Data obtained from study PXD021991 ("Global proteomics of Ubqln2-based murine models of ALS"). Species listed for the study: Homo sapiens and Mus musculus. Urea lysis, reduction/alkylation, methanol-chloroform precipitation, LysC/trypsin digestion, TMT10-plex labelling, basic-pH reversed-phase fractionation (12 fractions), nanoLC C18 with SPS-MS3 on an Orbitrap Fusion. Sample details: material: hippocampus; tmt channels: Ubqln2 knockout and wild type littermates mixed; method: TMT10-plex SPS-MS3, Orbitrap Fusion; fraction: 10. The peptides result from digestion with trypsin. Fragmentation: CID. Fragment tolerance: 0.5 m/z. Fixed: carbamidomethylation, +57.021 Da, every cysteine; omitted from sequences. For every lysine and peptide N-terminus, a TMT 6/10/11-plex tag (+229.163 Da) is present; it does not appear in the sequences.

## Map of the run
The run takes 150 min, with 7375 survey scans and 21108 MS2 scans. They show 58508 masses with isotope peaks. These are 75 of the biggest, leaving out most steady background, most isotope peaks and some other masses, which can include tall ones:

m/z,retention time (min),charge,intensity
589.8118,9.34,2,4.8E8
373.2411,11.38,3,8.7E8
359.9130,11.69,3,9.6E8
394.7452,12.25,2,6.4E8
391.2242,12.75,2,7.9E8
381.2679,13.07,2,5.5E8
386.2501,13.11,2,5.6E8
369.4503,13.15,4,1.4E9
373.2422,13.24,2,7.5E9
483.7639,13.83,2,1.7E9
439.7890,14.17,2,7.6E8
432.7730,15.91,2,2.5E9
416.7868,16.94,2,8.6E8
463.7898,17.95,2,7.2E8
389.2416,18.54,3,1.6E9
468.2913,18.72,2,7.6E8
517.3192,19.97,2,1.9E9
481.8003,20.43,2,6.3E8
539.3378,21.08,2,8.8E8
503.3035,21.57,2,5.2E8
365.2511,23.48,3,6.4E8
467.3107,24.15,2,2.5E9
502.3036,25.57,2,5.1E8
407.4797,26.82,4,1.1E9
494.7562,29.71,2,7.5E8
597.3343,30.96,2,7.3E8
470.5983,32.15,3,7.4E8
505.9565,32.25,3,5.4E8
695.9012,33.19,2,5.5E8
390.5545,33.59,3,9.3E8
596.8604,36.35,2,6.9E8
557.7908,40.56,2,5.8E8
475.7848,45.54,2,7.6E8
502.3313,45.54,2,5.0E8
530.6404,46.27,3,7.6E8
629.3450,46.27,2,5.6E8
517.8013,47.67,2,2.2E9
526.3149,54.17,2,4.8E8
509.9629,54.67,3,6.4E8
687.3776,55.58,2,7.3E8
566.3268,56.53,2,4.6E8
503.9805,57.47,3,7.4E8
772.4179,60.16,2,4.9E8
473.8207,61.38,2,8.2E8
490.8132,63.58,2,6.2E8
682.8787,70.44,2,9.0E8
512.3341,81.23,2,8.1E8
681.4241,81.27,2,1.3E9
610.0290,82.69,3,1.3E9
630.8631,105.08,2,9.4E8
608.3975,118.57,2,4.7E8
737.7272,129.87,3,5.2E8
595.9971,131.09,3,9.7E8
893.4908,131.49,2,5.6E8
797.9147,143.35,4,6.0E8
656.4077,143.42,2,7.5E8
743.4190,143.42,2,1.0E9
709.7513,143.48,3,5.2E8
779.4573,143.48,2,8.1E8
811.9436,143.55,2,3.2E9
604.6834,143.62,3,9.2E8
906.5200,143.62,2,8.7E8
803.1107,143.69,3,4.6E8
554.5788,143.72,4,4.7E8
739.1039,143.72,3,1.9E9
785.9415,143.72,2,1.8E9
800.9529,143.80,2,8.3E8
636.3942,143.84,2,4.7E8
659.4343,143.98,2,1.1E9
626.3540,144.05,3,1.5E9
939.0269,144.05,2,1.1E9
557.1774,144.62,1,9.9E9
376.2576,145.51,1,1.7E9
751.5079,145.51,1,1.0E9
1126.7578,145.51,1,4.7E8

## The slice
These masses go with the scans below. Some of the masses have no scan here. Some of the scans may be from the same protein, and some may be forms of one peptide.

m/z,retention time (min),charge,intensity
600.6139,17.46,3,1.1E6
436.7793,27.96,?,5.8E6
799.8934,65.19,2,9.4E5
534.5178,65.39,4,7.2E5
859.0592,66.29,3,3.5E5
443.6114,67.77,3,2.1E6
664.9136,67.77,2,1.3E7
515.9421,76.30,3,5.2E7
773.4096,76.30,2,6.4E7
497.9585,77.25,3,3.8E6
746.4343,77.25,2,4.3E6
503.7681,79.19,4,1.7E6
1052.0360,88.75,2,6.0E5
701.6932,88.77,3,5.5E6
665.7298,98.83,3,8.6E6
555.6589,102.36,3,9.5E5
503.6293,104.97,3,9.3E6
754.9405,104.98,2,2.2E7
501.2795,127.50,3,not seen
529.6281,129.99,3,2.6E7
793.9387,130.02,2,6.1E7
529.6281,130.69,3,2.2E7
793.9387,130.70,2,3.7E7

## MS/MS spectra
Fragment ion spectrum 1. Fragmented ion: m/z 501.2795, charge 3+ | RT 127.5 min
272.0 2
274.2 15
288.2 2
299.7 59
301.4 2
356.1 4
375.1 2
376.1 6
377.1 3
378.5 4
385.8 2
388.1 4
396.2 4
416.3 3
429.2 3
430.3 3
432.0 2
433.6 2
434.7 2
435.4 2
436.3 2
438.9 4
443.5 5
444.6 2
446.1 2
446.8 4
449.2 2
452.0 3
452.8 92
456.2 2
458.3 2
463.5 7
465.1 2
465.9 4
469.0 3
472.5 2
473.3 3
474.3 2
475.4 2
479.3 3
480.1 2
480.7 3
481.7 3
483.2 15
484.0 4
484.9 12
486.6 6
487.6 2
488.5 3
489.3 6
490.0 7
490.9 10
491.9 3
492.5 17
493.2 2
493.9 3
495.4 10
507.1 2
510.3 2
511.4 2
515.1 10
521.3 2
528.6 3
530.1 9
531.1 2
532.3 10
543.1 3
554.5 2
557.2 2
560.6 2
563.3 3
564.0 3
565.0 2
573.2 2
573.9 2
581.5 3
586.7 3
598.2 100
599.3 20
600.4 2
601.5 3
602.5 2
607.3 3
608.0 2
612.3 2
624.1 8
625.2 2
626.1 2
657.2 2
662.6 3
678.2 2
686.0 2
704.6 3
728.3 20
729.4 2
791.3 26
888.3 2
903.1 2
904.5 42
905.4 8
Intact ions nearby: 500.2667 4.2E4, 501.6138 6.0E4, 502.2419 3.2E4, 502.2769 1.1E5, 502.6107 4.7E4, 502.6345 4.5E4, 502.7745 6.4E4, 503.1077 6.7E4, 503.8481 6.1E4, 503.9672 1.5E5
First choice: GM[+15.9949]EDLIPLVNR (prob. 0.90)
From: Dynamin-1 (Dnm1, P39053)
Fragment assignments: y5 at 598.2, b6^2+ at 452.8, y5^2+ at 299.7, b6 at 904.5, b5 at 791.3, y5 M+1 at 599.3, b7-H2O^2+ at 492.5, y4-H2O at 483.2, parent-H2O^3+ at 495.4, b6 M+1 at 905.4, y3 at 388.1, y4-H2O M+1 at 484.0, b3 at 563.3, b4 at 678.2

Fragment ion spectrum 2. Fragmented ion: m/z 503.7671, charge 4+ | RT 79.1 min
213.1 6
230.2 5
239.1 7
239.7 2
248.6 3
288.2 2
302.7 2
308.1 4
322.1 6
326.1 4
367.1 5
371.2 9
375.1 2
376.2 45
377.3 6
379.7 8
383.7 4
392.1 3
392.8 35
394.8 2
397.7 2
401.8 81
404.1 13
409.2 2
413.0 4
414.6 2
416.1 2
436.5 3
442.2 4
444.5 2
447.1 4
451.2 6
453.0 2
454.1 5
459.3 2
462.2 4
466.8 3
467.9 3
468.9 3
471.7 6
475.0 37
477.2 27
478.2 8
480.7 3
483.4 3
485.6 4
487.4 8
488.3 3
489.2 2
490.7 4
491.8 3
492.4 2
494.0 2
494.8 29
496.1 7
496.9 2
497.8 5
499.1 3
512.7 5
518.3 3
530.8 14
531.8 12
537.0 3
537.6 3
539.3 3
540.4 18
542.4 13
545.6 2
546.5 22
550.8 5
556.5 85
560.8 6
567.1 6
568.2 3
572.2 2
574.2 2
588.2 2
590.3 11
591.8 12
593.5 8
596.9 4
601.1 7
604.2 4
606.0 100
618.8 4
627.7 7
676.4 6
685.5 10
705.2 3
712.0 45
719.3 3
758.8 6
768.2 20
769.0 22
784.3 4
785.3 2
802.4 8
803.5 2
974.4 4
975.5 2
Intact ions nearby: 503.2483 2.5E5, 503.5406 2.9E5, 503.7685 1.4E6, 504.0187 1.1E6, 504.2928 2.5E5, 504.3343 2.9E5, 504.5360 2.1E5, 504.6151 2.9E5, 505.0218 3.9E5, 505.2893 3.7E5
First choice: HEFDSEHVPDLTK (prob. 0.99)
From: Rho GTPase-activating protein 32 (Arhgap32, Q811P8)
Fragment assignments: b8^2+ at 606.0, b7^2+ at 556.5, y5^2+ at 401.8, y1 at 376.2, b10^2+ at 712.0, b10^3+ at 475.0, y2 at 477.2, b12^3+ at 546.5, b11^2+ at 768.2, b8^3+ at 404.1, y3 at 590.3, y10^2+ at 685.5, b7^3+ at 371.2, y5 at 802.4, b2 at 496.1, y1 M+1 at 377.3, b1 at 367.1, b6 at 974.4, y5 M+1 at 803.5, b6 M+1 at 975.5

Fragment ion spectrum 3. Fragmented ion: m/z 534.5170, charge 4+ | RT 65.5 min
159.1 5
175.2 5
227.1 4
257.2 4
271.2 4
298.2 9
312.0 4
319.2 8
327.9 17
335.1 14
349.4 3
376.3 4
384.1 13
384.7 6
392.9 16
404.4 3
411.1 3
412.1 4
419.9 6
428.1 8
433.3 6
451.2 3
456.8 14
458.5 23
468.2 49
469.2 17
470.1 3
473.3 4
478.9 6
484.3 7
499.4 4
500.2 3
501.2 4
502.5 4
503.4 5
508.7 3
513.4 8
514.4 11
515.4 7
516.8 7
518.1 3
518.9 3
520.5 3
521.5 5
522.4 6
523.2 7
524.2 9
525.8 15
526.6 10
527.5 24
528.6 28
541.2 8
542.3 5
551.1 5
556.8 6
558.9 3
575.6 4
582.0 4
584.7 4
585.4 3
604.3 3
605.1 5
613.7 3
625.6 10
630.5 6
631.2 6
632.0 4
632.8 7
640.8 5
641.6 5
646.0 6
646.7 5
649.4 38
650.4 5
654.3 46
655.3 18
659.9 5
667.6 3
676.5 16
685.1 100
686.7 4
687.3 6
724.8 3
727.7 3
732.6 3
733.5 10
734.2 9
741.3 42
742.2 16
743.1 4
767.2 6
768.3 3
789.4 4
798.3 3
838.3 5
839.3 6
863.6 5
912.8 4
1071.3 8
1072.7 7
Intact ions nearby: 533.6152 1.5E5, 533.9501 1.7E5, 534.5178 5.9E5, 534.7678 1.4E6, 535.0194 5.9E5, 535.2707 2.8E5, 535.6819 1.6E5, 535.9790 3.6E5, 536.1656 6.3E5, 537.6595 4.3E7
First choice: SSHQDATDPEALWGVHR (prob. 0.99)
From: Inverted formin-2 (Inf2, E9QLA5)
Fragment assignments: b11^2+ at 685.1, y4 at 468.2, y5 at 654.3, b12^2+ at 741.3, b10^2+ at 649.4, b8-H2O^2+ at 527.5, y5 M+1 at 655.3, y5^2+ at 327.9, y4 M+1 at 469.2, b5^2+ at 392.9, y12^2+ at 676.5, b4^2+ at 335.1, y13^2+ at 734.2, b3 at 541.2, b6^2+ at 428.1, Imm-W at 159.1, y1 at 175.2, a2 at 376.3, b2 at 404.4

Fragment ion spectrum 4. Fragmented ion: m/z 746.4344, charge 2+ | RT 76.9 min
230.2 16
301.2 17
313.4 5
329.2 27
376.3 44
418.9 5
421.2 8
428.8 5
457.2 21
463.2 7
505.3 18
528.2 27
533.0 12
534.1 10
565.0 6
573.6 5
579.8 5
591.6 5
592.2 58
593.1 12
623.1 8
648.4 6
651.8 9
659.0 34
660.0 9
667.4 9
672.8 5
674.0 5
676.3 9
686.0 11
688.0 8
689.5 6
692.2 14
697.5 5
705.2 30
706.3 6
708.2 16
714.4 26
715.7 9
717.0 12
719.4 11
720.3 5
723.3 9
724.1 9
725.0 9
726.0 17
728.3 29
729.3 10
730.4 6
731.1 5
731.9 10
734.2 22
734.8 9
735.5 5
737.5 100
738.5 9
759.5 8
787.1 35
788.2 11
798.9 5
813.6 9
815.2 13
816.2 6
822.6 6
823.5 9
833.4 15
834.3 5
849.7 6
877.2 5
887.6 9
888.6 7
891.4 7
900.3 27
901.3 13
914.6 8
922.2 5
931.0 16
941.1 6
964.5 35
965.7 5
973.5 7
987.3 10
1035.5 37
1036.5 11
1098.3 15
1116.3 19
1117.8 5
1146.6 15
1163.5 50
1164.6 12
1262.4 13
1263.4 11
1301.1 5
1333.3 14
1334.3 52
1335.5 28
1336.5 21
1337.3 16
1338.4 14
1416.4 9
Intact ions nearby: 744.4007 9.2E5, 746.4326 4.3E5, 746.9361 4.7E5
First choice: VQAMQISEK (prob. 0.99)
From: Protein CDV3 (Cdv3, Q4VAA2)
Fragment assignments: parent-H2O^2+ at 737.5, y3 at 592.2, y8 at 1163.5, y1 at 376.3, y7 at 1035.5, b5 at 787.1, y6 at 964.5, b4 at 659.0, y4 at 705.2, b6 at 900.3, b3 at 528.2, b1 at 329.2, b2 at 457.2, b8 at 1116.3, y2 at 505.3, a1 at 301.2, y5 at 833.4, y8-NH3 at 1146.6, b6 M+1 at 901.3, y3 M+1 at 593.1, y8 M+1 at 1164.6, b5 M+1 at 788.2, y7 M+1 at 1036.5, b7 at 987.3, b4 M+1 at 660.0, y4 M+1 at 706.3, y5 M+1 at 834.3

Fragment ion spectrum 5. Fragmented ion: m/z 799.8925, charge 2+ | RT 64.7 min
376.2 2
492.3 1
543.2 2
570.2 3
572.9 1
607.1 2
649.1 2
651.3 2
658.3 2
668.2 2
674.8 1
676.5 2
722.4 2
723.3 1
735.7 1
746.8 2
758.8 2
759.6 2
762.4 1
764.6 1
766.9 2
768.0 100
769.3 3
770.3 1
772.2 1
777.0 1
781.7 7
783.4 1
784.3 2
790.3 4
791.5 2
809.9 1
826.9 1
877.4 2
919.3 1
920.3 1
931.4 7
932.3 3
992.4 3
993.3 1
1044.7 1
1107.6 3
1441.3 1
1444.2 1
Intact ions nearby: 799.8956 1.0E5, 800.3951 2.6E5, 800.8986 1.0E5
First choice: M[+15.9949]DDDEVWSK (prob. 0.90)
From: Metabotropic glutamate receptor 5 (Grm5, Q3UVX5)
Fragment assignments: y6 at 992.4, y7 at 1107.6, b4 at 722.4, b3 at 607.1, y6 M+1 at 993.3

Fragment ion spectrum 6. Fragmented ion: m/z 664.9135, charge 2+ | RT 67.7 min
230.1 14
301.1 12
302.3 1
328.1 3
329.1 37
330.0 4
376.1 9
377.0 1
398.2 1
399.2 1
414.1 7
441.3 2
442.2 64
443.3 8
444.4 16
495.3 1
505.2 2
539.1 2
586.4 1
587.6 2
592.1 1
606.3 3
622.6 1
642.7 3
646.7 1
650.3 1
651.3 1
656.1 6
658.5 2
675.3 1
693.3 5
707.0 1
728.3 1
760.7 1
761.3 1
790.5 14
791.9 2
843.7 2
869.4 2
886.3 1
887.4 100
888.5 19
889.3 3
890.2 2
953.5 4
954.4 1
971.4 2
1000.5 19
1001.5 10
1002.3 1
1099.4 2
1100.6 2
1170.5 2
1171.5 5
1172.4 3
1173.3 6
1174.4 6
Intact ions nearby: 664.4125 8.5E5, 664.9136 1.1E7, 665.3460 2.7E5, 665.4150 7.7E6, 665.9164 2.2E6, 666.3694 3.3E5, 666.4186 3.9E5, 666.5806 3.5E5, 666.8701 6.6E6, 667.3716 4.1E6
First choice: VLPPSTEK (prob. 0.99)
From: Uncharacterized protein KIAA1671 (Kiaa1671, Q8BRV5)
Fragment assignments: y6 at 887.4, b2 at 442.2, b1 at 329.1, y7 at 1000.5, y6 M+1 at 888.5, y6^2+ at 444.4, y5 at 790.5, a1 at 301.1, y7 M+1 at 1001.5, y1 at 376.1, b2 M+1 at 443.3, a2 at 414.1, parent-H2O^2+ at 656.1, y4 at 693.3, b7 at 953.5, y3 at 606.3, y6-H2O at 869.4, y1 M+1 at 377.0, b7 M+1 at 954.4

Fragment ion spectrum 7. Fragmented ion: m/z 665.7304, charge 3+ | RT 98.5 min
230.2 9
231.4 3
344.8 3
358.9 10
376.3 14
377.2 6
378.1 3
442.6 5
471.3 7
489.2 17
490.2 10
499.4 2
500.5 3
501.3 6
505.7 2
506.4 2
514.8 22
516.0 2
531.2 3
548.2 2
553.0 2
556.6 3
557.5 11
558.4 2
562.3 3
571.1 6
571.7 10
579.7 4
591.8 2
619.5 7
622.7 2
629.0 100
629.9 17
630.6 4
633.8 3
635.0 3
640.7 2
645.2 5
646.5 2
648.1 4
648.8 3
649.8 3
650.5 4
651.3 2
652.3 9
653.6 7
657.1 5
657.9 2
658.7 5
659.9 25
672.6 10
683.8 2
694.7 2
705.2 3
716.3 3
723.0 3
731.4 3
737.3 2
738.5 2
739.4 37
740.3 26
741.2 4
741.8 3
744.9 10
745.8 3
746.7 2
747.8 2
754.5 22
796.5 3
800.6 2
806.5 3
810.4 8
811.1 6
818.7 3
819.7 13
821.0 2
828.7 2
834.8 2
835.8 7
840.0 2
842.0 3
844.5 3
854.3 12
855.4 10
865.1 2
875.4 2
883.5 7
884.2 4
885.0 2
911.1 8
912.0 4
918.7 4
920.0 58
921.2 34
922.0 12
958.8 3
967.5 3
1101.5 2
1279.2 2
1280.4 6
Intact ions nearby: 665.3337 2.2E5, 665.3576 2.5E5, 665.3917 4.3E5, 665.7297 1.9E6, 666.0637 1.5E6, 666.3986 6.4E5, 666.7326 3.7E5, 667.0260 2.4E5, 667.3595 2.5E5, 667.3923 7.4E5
First choice: EKPAGSIDSYLK (prob. 0.99)
From: Uncharacterized protein KIAA0513 (Kiaa0513, Q8R0A7)
Fragment assignments: b8^2+ at 629.0, y4 at 739.4, parent-H2O^3+ at 659.9, b6^2+ at 514.8, y2 at 489.2, y1 at 376.3, y5 at 854.3, b7^2+ at 571.7, b10-H2O^2+ at 744.9, b1 or b2^2+ at 358.9, b9^2+ at 672.6, y3 at 652.3, b11^2+ at 810.4, y6 at 967.5, b2 at 716.3, y9^2+ at 591.8

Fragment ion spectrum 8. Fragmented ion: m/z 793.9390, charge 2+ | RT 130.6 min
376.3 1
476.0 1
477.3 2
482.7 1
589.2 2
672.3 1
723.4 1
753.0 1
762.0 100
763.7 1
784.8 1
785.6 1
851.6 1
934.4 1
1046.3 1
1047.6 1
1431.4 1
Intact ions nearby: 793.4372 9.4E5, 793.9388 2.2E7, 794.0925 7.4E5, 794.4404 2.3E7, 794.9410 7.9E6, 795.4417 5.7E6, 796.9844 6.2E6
First choice: DMLM[+15.9949]QFVTK (prob. 0.90)
From: Dynamin-1 (Dnm1, P39053)
Fragment assignments: y2 at 477.3, b3 at 589.2, y1 at 376.3

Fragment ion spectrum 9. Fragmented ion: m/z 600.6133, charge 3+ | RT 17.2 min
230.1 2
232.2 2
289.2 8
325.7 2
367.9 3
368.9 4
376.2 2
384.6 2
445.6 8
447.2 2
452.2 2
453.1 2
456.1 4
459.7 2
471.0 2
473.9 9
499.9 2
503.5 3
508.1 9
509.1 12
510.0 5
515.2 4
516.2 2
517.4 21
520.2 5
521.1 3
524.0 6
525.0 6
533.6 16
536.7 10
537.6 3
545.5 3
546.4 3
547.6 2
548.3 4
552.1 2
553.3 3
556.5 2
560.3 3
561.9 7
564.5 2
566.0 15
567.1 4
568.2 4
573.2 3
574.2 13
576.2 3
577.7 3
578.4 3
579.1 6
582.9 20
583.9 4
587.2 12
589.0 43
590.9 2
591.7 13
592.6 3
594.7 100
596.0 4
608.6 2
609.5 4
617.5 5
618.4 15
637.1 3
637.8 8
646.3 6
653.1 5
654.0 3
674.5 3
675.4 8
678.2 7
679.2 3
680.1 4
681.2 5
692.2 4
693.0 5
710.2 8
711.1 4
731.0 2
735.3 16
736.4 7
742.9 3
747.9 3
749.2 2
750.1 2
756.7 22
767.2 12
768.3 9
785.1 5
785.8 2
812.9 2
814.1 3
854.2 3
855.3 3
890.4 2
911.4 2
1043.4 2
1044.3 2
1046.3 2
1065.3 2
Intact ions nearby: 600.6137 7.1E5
First choice: GGGNYGPGGSGGSGGYGGR (prob. 0.99)
From: Heterogeneous nuclear ribonucleoproteins A2/B1 (Hnrnpa2b1, O88569)
Fragment assignments: parent-H2O^3+ at 594.7, b16^2+ at 756.7, b10^2+ at 517.4, b6 at 735.3, y13^2+ at 533.6, y6 at 566.0, b12^2+ at 574.2, y5 at 509.1, y9 at 767.2, b11-H2O^2+ at 536.7, b10-H2O^2+ at 508.1, b9^2+ at 473.9, y8 at 710.2, y3 at 289.2, b6 M+1 at 736.4, b5 at 678.2, y5 M+1 at 510.0, y7 at 653.1, b4 at 515.2, y8 M+1 at 711.1, y6 M+1 at 567.1, b5 M+1 at 679.2, y10 at 854.2, y11 at 911.4, y2 at 232.2, y13 at 1065.3, b4 M+1 at 516.2

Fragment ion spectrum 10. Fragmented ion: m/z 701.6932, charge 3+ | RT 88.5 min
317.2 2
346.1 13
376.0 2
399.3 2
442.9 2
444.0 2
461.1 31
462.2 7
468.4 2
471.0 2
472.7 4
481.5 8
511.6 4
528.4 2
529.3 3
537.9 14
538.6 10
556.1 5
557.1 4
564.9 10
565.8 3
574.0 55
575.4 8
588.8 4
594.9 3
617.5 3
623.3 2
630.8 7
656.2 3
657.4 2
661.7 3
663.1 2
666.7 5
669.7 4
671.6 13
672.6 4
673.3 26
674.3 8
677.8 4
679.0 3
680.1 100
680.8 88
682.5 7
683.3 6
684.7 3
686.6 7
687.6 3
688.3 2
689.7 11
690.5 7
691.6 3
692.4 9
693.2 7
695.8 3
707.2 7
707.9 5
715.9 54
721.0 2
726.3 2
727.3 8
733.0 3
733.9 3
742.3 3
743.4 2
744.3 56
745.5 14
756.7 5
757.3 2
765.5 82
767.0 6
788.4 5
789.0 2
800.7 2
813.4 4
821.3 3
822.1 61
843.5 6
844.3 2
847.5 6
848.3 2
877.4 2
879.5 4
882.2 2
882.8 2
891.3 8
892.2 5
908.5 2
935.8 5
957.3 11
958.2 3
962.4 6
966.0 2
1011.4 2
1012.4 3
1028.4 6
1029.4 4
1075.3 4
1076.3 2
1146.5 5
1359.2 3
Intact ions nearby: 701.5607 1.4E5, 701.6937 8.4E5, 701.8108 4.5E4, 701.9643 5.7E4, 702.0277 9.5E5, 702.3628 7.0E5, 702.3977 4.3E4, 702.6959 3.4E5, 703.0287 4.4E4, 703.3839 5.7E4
First choice: SSGNSANDLANVAVIDGNR (prob. 0.99)
From: Elongator complex protein 1 (Elp1, Q7TT37)
Fragment assignments: b12^2+ at 680.1, b14^2+ at 765.5, b15^2+ or y16^2+ at 822.1, y7 at 744.3, y5 or b10^2+ at 574.0, b13^2+ at 715.9, y4 at 461.1, y6 at 673.3, y7 M+1 at 745.5, b9^2+ at 537.9, b12-H2O^2+ or b12-NH3^2+ at 671.6, y3 at 346.1, y9 at 957.3, b10-H2O^2+ at 564.9, y6 M+1 at 674.3, y4 M+1 at 462.2, y10 at 1028.4, b8 at 962.4, b10 at 1146.5, y10 M+1 at 1029.4, y6-NH3 at 656.2, y9 M+1 at 958.2

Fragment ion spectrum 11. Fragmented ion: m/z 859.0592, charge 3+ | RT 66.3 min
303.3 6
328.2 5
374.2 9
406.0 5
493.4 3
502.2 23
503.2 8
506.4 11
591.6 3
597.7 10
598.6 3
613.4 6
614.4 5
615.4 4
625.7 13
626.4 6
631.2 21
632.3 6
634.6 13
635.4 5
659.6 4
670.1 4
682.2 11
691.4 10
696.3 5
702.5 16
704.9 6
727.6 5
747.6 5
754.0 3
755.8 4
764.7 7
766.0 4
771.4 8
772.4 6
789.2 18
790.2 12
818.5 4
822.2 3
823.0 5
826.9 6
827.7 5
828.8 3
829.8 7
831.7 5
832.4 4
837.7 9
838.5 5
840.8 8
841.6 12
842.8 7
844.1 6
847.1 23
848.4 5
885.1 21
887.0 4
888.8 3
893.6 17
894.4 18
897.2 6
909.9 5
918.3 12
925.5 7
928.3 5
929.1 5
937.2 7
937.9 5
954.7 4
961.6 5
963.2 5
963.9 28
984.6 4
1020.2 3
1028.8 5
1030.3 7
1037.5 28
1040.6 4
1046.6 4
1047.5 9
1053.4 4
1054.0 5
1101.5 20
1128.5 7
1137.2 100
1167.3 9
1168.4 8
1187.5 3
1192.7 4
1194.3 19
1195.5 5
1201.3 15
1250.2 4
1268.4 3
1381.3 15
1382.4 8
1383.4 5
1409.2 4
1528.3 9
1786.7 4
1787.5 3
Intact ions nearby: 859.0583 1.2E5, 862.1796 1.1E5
First choice: LYSCGDQNTLM[+15.9949]EESAEQAQR (prob. 0.99)
From: Dynamin-1 (Dnm1, P39053)
Fragment assignments: b18^2+ at 1137.2, b16^2+ at 1037.5, b15-H2O^2+ at 963.9, y4 at 502.2, b13-H2O^2+ at 885.1, y5 at 631.2, b17^2+ at 1101.5, y10 at 1194.3, y7 at 789.2, b13^2+ at 893.6, y6 at 702.5, b10 at 1381.3, b19^2+ at 1201.3, y8 at 918.3, b2 at 506.4, b10-H2O^2+ at 682.2, y10^2+ at 597.7, b10^2+ at 691.4, y9 at 1047.5, b8 at 1167.3, y3 at 374.2, y4 M+1 at 503.2, b10 M+1 at 1382.4, b11^2+ at 764.7, y9-NH3 at 1030.3, y5 M+1 at 632.3, y12^2+ at 704.9, y10 M+1 at 1195.5, b7 at 1053.4, b13 at 1786.7, b13 M+1 at 1787.5, b9 at 1268.4

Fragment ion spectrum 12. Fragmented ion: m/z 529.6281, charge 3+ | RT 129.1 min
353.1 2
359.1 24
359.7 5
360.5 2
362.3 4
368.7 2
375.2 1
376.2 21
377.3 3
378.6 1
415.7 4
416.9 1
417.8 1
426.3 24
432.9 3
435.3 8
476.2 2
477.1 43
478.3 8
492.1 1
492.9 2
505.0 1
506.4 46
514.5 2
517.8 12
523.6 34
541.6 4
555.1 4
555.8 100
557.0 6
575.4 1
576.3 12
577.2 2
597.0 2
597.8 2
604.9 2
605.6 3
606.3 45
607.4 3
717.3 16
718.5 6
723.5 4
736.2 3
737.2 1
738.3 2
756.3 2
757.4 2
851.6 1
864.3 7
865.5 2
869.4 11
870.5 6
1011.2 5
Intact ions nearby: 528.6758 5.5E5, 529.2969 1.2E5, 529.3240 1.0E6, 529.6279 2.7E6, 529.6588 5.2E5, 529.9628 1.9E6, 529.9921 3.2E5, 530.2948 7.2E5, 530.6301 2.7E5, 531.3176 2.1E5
First choice: DM[+15.9949]LMQFVTK (prob. 0.95)
From: Dynamin-1 (Dnm1, P39053)
Fragment assignments: b7^2+ at 555.8, b6^2+ at 506.4, b8^2+ at 606.3, y2 at 477.1, parent-H2O^3+ at 523.6, y1-NH3 at 359.1, y5^2+ at 426.3, y1 at 376.2, y3 at 576.3, y2 M+1 at 478.3, b5 at 864.3, b6 at 1011.2, b4-H2O^2+ at 359.7, y4 at 723.5, y4^2+ at 362.3, y1 M+1 at 377.3, b4 at 736.2, b5^2+ at 432.9, b4^2+ at 368.7, b5 M+1 at 865.5, b4 M+1 at 737.2

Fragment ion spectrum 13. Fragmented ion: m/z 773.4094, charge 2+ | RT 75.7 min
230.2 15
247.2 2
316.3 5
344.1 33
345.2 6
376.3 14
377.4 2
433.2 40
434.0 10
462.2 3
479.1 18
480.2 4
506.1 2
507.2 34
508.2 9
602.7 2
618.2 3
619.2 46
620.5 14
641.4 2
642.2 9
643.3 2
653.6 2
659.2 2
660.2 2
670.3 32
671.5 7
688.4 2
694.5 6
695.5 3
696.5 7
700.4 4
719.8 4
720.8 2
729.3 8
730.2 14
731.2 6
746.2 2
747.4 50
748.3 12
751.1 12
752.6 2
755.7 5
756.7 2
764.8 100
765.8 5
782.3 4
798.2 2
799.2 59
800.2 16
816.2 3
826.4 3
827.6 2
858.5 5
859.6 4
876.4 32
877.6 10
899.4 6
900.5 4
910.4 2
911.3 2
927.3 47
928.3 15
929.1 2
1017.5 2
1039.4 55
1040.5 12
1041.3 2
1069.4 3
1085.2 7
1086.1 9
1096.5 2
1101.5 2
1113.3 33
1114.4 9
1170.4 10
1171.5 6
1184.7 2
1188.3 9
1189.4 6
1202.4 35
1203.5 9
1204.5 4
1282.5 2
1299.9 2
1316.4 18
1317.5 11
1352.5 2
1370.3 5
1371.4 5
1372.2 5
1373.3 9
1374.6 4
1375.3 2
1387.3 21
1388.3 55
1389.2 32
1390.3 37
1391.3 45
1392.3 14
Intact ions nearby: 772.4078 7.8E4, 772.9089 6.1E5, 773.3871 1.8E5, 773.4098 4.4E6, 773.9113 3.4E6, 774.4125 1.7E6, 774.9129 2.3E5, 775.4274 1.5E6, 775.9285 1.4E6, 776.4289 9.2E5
First choice: NYYEQWGK (prob. 0.99)
From: Heterogeneous nuclear ribonucleoproteins A2/B1 (Hnrnpa2b1, O88569)
Fragment assignments: b4 at 799.2, y6 at 1039.4, y4 at 747.4, b5 at 927.3, y3 at 619.2, y2 at 433.2, y7 at 1202.4, b2 at 507.2, b6 at 1113.3, b1 at 344.1, y5 at 876.4, b3 at 670.3, a2 at 479.1, b4 M+1 at 800.2, b5 M+1 at 928.3, y4-NH3 at 730.2, y1 at 376.3, y4 M+1 at 748.3, y6 M+1 at 1040.5, b7 at 1170.4, a3 at 642.2, y7 M+1 at 1203.5, b6 M+1 at 1114.4, b2 M+1 at 508.2, a5 at 899.4, b7 M+1 at 1171.5, y4-NH3 M+1 at 731.2, b4-NH3 at 782.3, y1 M+1 at 377.4, b5-NH3 at 910.4

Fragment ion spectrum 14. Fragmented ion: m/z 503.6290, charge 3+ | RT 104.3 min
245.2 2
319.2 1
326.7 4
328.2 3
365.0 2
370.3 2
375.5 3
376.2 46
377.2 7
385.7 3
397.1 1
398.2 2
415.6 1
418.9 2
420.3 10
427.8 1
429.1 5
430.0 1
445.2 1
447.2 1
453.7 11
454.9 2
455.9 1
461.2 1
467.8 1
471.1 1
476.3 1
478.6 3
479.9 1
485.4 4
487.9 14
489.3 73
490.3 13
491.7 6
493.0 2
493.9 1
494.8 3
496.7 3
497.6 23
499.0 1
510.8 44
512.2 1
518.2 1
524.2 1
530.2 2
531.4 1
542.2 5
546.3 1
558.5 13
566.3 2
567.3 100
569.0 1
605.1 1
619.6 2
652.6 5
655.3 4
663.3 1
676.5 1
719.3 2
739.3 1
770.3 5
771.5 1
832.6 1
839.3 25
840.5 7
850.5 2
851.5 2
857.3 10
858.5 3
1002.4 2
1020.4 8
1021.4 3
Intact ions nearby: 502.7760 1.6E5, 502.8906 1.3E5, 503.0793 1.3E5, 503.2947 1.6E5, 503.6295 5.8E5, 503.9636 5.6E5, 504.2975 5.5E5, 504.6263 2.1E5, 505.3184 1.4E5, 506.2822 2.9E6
Compared with scan 7, the neutral mass is about 486.30 Da lighter. Recurring here: that scan's y1 and y2. Shifted by that mass, divided by the ion's charge: scan 7's b7^2+ to 328.2 (b5^2+ here), b8^2+ to 385.7 (b6^2+ here), b9^2+ to 429.1 (b7^2+ here), b11^2+ to 567.3 (b9^2+ here).
First choice: PAGSIDSYLK (prob. 0.98)
From: Uncharacterized protein KIAA0513 (Kiaa0513, Q8R0A7)
Fragment assignments: b9^2+ at 567.3, y2 at 489.3, y1 at 376.2, b8^2+ at 510.8, b7-H2O at 839.3, parent-H2O^3+ at 497.6, b9-H2O^2+ at 558.5, y2 M+1 at 490.3, b7-H2O^2+ at 420.3, b7 at 857.3, b8 at 1020.4, y1 M+1 at 377.2, b7^2+ at 429.1, b6 at 770.3, b4 at 542.2, y3^2+ at 326.7, b5 at 655.3, b8 M+1 at 1021.4, b5^2+ at 328.2, b7 M+1 at 858.5, b6^2+ at 385.7, b6 M+1 at 771.5

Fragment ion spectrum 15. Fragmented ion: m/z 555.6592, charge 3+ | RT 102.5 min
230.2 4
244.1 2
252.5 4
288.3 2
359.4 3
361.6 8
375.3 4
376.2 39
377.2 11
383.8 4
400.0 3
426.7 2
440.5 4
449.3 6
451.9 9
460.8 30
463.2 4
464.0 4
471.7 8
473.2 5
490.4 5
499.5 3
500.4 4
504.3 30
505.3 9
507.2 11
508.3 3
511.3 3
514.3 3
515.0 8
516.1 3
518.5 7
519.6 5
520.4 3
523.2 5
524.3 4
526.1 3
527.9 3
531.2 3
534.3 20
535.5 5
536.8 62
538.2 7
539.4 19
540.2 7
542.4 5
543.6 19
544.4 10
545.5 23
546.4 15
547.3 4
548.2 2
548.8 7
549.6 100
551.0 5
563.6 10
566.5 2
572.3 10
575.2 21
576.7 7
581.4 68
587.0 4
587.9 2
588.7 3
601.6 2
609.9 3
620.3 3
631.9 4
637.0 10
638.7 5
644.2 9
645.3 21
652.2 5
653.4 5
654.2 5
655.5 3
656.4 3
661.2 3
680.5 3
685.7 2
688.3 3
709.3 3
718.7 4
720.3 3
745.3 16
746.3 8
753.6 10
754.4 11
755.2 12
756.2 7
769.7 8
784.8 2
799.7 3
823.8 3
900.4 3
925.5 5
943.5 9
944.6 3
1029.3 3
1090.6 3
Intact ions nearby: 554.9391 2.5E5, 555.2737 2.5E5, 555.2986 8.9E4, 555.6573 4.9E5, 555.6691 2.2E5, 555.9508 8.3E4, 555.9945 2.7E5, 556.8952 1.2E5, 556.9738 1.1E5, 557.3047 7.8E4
First choice: ATLETPTFAQK (prob. 0.99)
From: GTPase-activating Rap/Ran-GAP domain-like protein 3 (Garnl3, Q3V0G7)
Fragment assignments: parent-H2O^3+ at 549.6, b9^2+ at 581.4, b8-H2O^2+ at 536.8, y1 at 376.2, y2 at 504.3, y6^2+ at 460.8, b8^2+ at 545.5, y3 at 575.2, b10^2+ at 645.3, b5 at 745.3, y1 M+1 at 377.2, b9-H2O^2+ at 572.3, b7 at 943.5, y2 M+1 at 505.3, y6-H2O^2+ at 451.9, b4 at 644.2, b5 M+1 at 746.3, b8 at 1090.6, y7^2+ at 511.3, b7 M+1 at 944.6

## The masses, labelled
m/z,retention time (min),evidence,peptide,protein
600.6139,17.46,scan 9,GGGNYGPGGSGGSGGYGGR,Hnrnpa2b1
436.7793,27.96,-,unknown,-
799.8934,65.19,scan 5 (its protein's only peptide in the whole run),M[+15.9949]DDDEVWSK,Grm5 (rests on one peptide)
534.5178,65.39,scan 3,SSHQDATDPEALWGVHR,Inf2
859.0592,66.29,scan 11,LYSCGDQNTLM[+15.9949]EESAEQAQR,Dnm1
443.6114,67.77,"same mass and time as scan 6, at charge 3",VLPPSTEK,Kiaa1671
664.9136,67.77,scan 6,VLPPSTEK,Kiaa1671
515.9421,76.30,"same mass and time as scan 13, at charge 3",NYYEQWGK,Hnrnpa2b1
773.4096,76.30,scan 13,NYYEQWGK,Hnrnpa2b1
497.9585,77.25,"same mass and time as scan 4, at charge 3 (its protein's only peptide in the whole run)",VQAMQISEK,Cdv3 (rests on one peptide)
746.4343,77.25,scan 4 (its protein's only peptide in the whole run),VQAMQISEK,Cdv3 (rests on one peptide)
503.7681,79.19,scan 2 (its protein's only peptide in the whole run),HEFDSEHVPDLTK,Arhgap32 (rests on one peptide)
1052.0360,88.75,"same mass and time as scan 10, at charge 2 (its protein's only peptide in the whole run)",SSGNSANDLANVAVIDGNR,Elp1 (rests on one peptide)
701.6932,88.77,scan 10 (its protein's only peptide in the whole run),SSGNSANDLANVAVIDGNR,Elp1 (rests on one peptide)
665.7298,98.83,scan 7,EKPAGSIDSYLK,Kiaa0513
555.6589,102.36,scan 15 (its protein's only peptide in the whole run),ATLETPTFAQK,Garnl3 (rests on one peptide)
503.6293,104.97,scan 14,PAGSIDSYLK,Kiaa0513
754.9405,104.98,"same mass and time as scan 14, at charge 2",PAGSIDSYLK,Kiaa0513
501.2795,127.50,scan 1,GM[+15.9949]EDLIPLVNR,Dnm1
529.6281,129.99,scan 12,DM[+15.9949]LMQFVTK,Dnm1
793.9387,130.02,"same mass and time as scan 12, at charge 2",DM[+15.9949]LMQFVTK,Dnm1
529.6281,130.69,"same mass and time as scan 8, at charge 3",DMLM[+15.9949]QFVTK,Dnm1
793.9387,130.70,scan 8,DMLM[+15.9949]QFVTK,Dnm1

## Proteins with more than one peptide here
- Scans 1, 8, 11 and 12: 3 peptides of Dynamin-1 (Dnm1, P39053). These scans cover residues 5-15, 158-166 and 705-724 of its 867 residues.
- Scans 7 and 14: 2 peptides of Uncharacterized protein KIAA0513 (Kiaa0513, Q8R0A7). These scans cover residues 203-214 of its 407 residues.
- Scans 9 and 13: 2 peptides of Heterogeneous nuclear ribonucleoproteins A2/B1 (Hnrnpa2b1, O88569). These scans cover residues 39-46 and 332-350 of its 353 residues.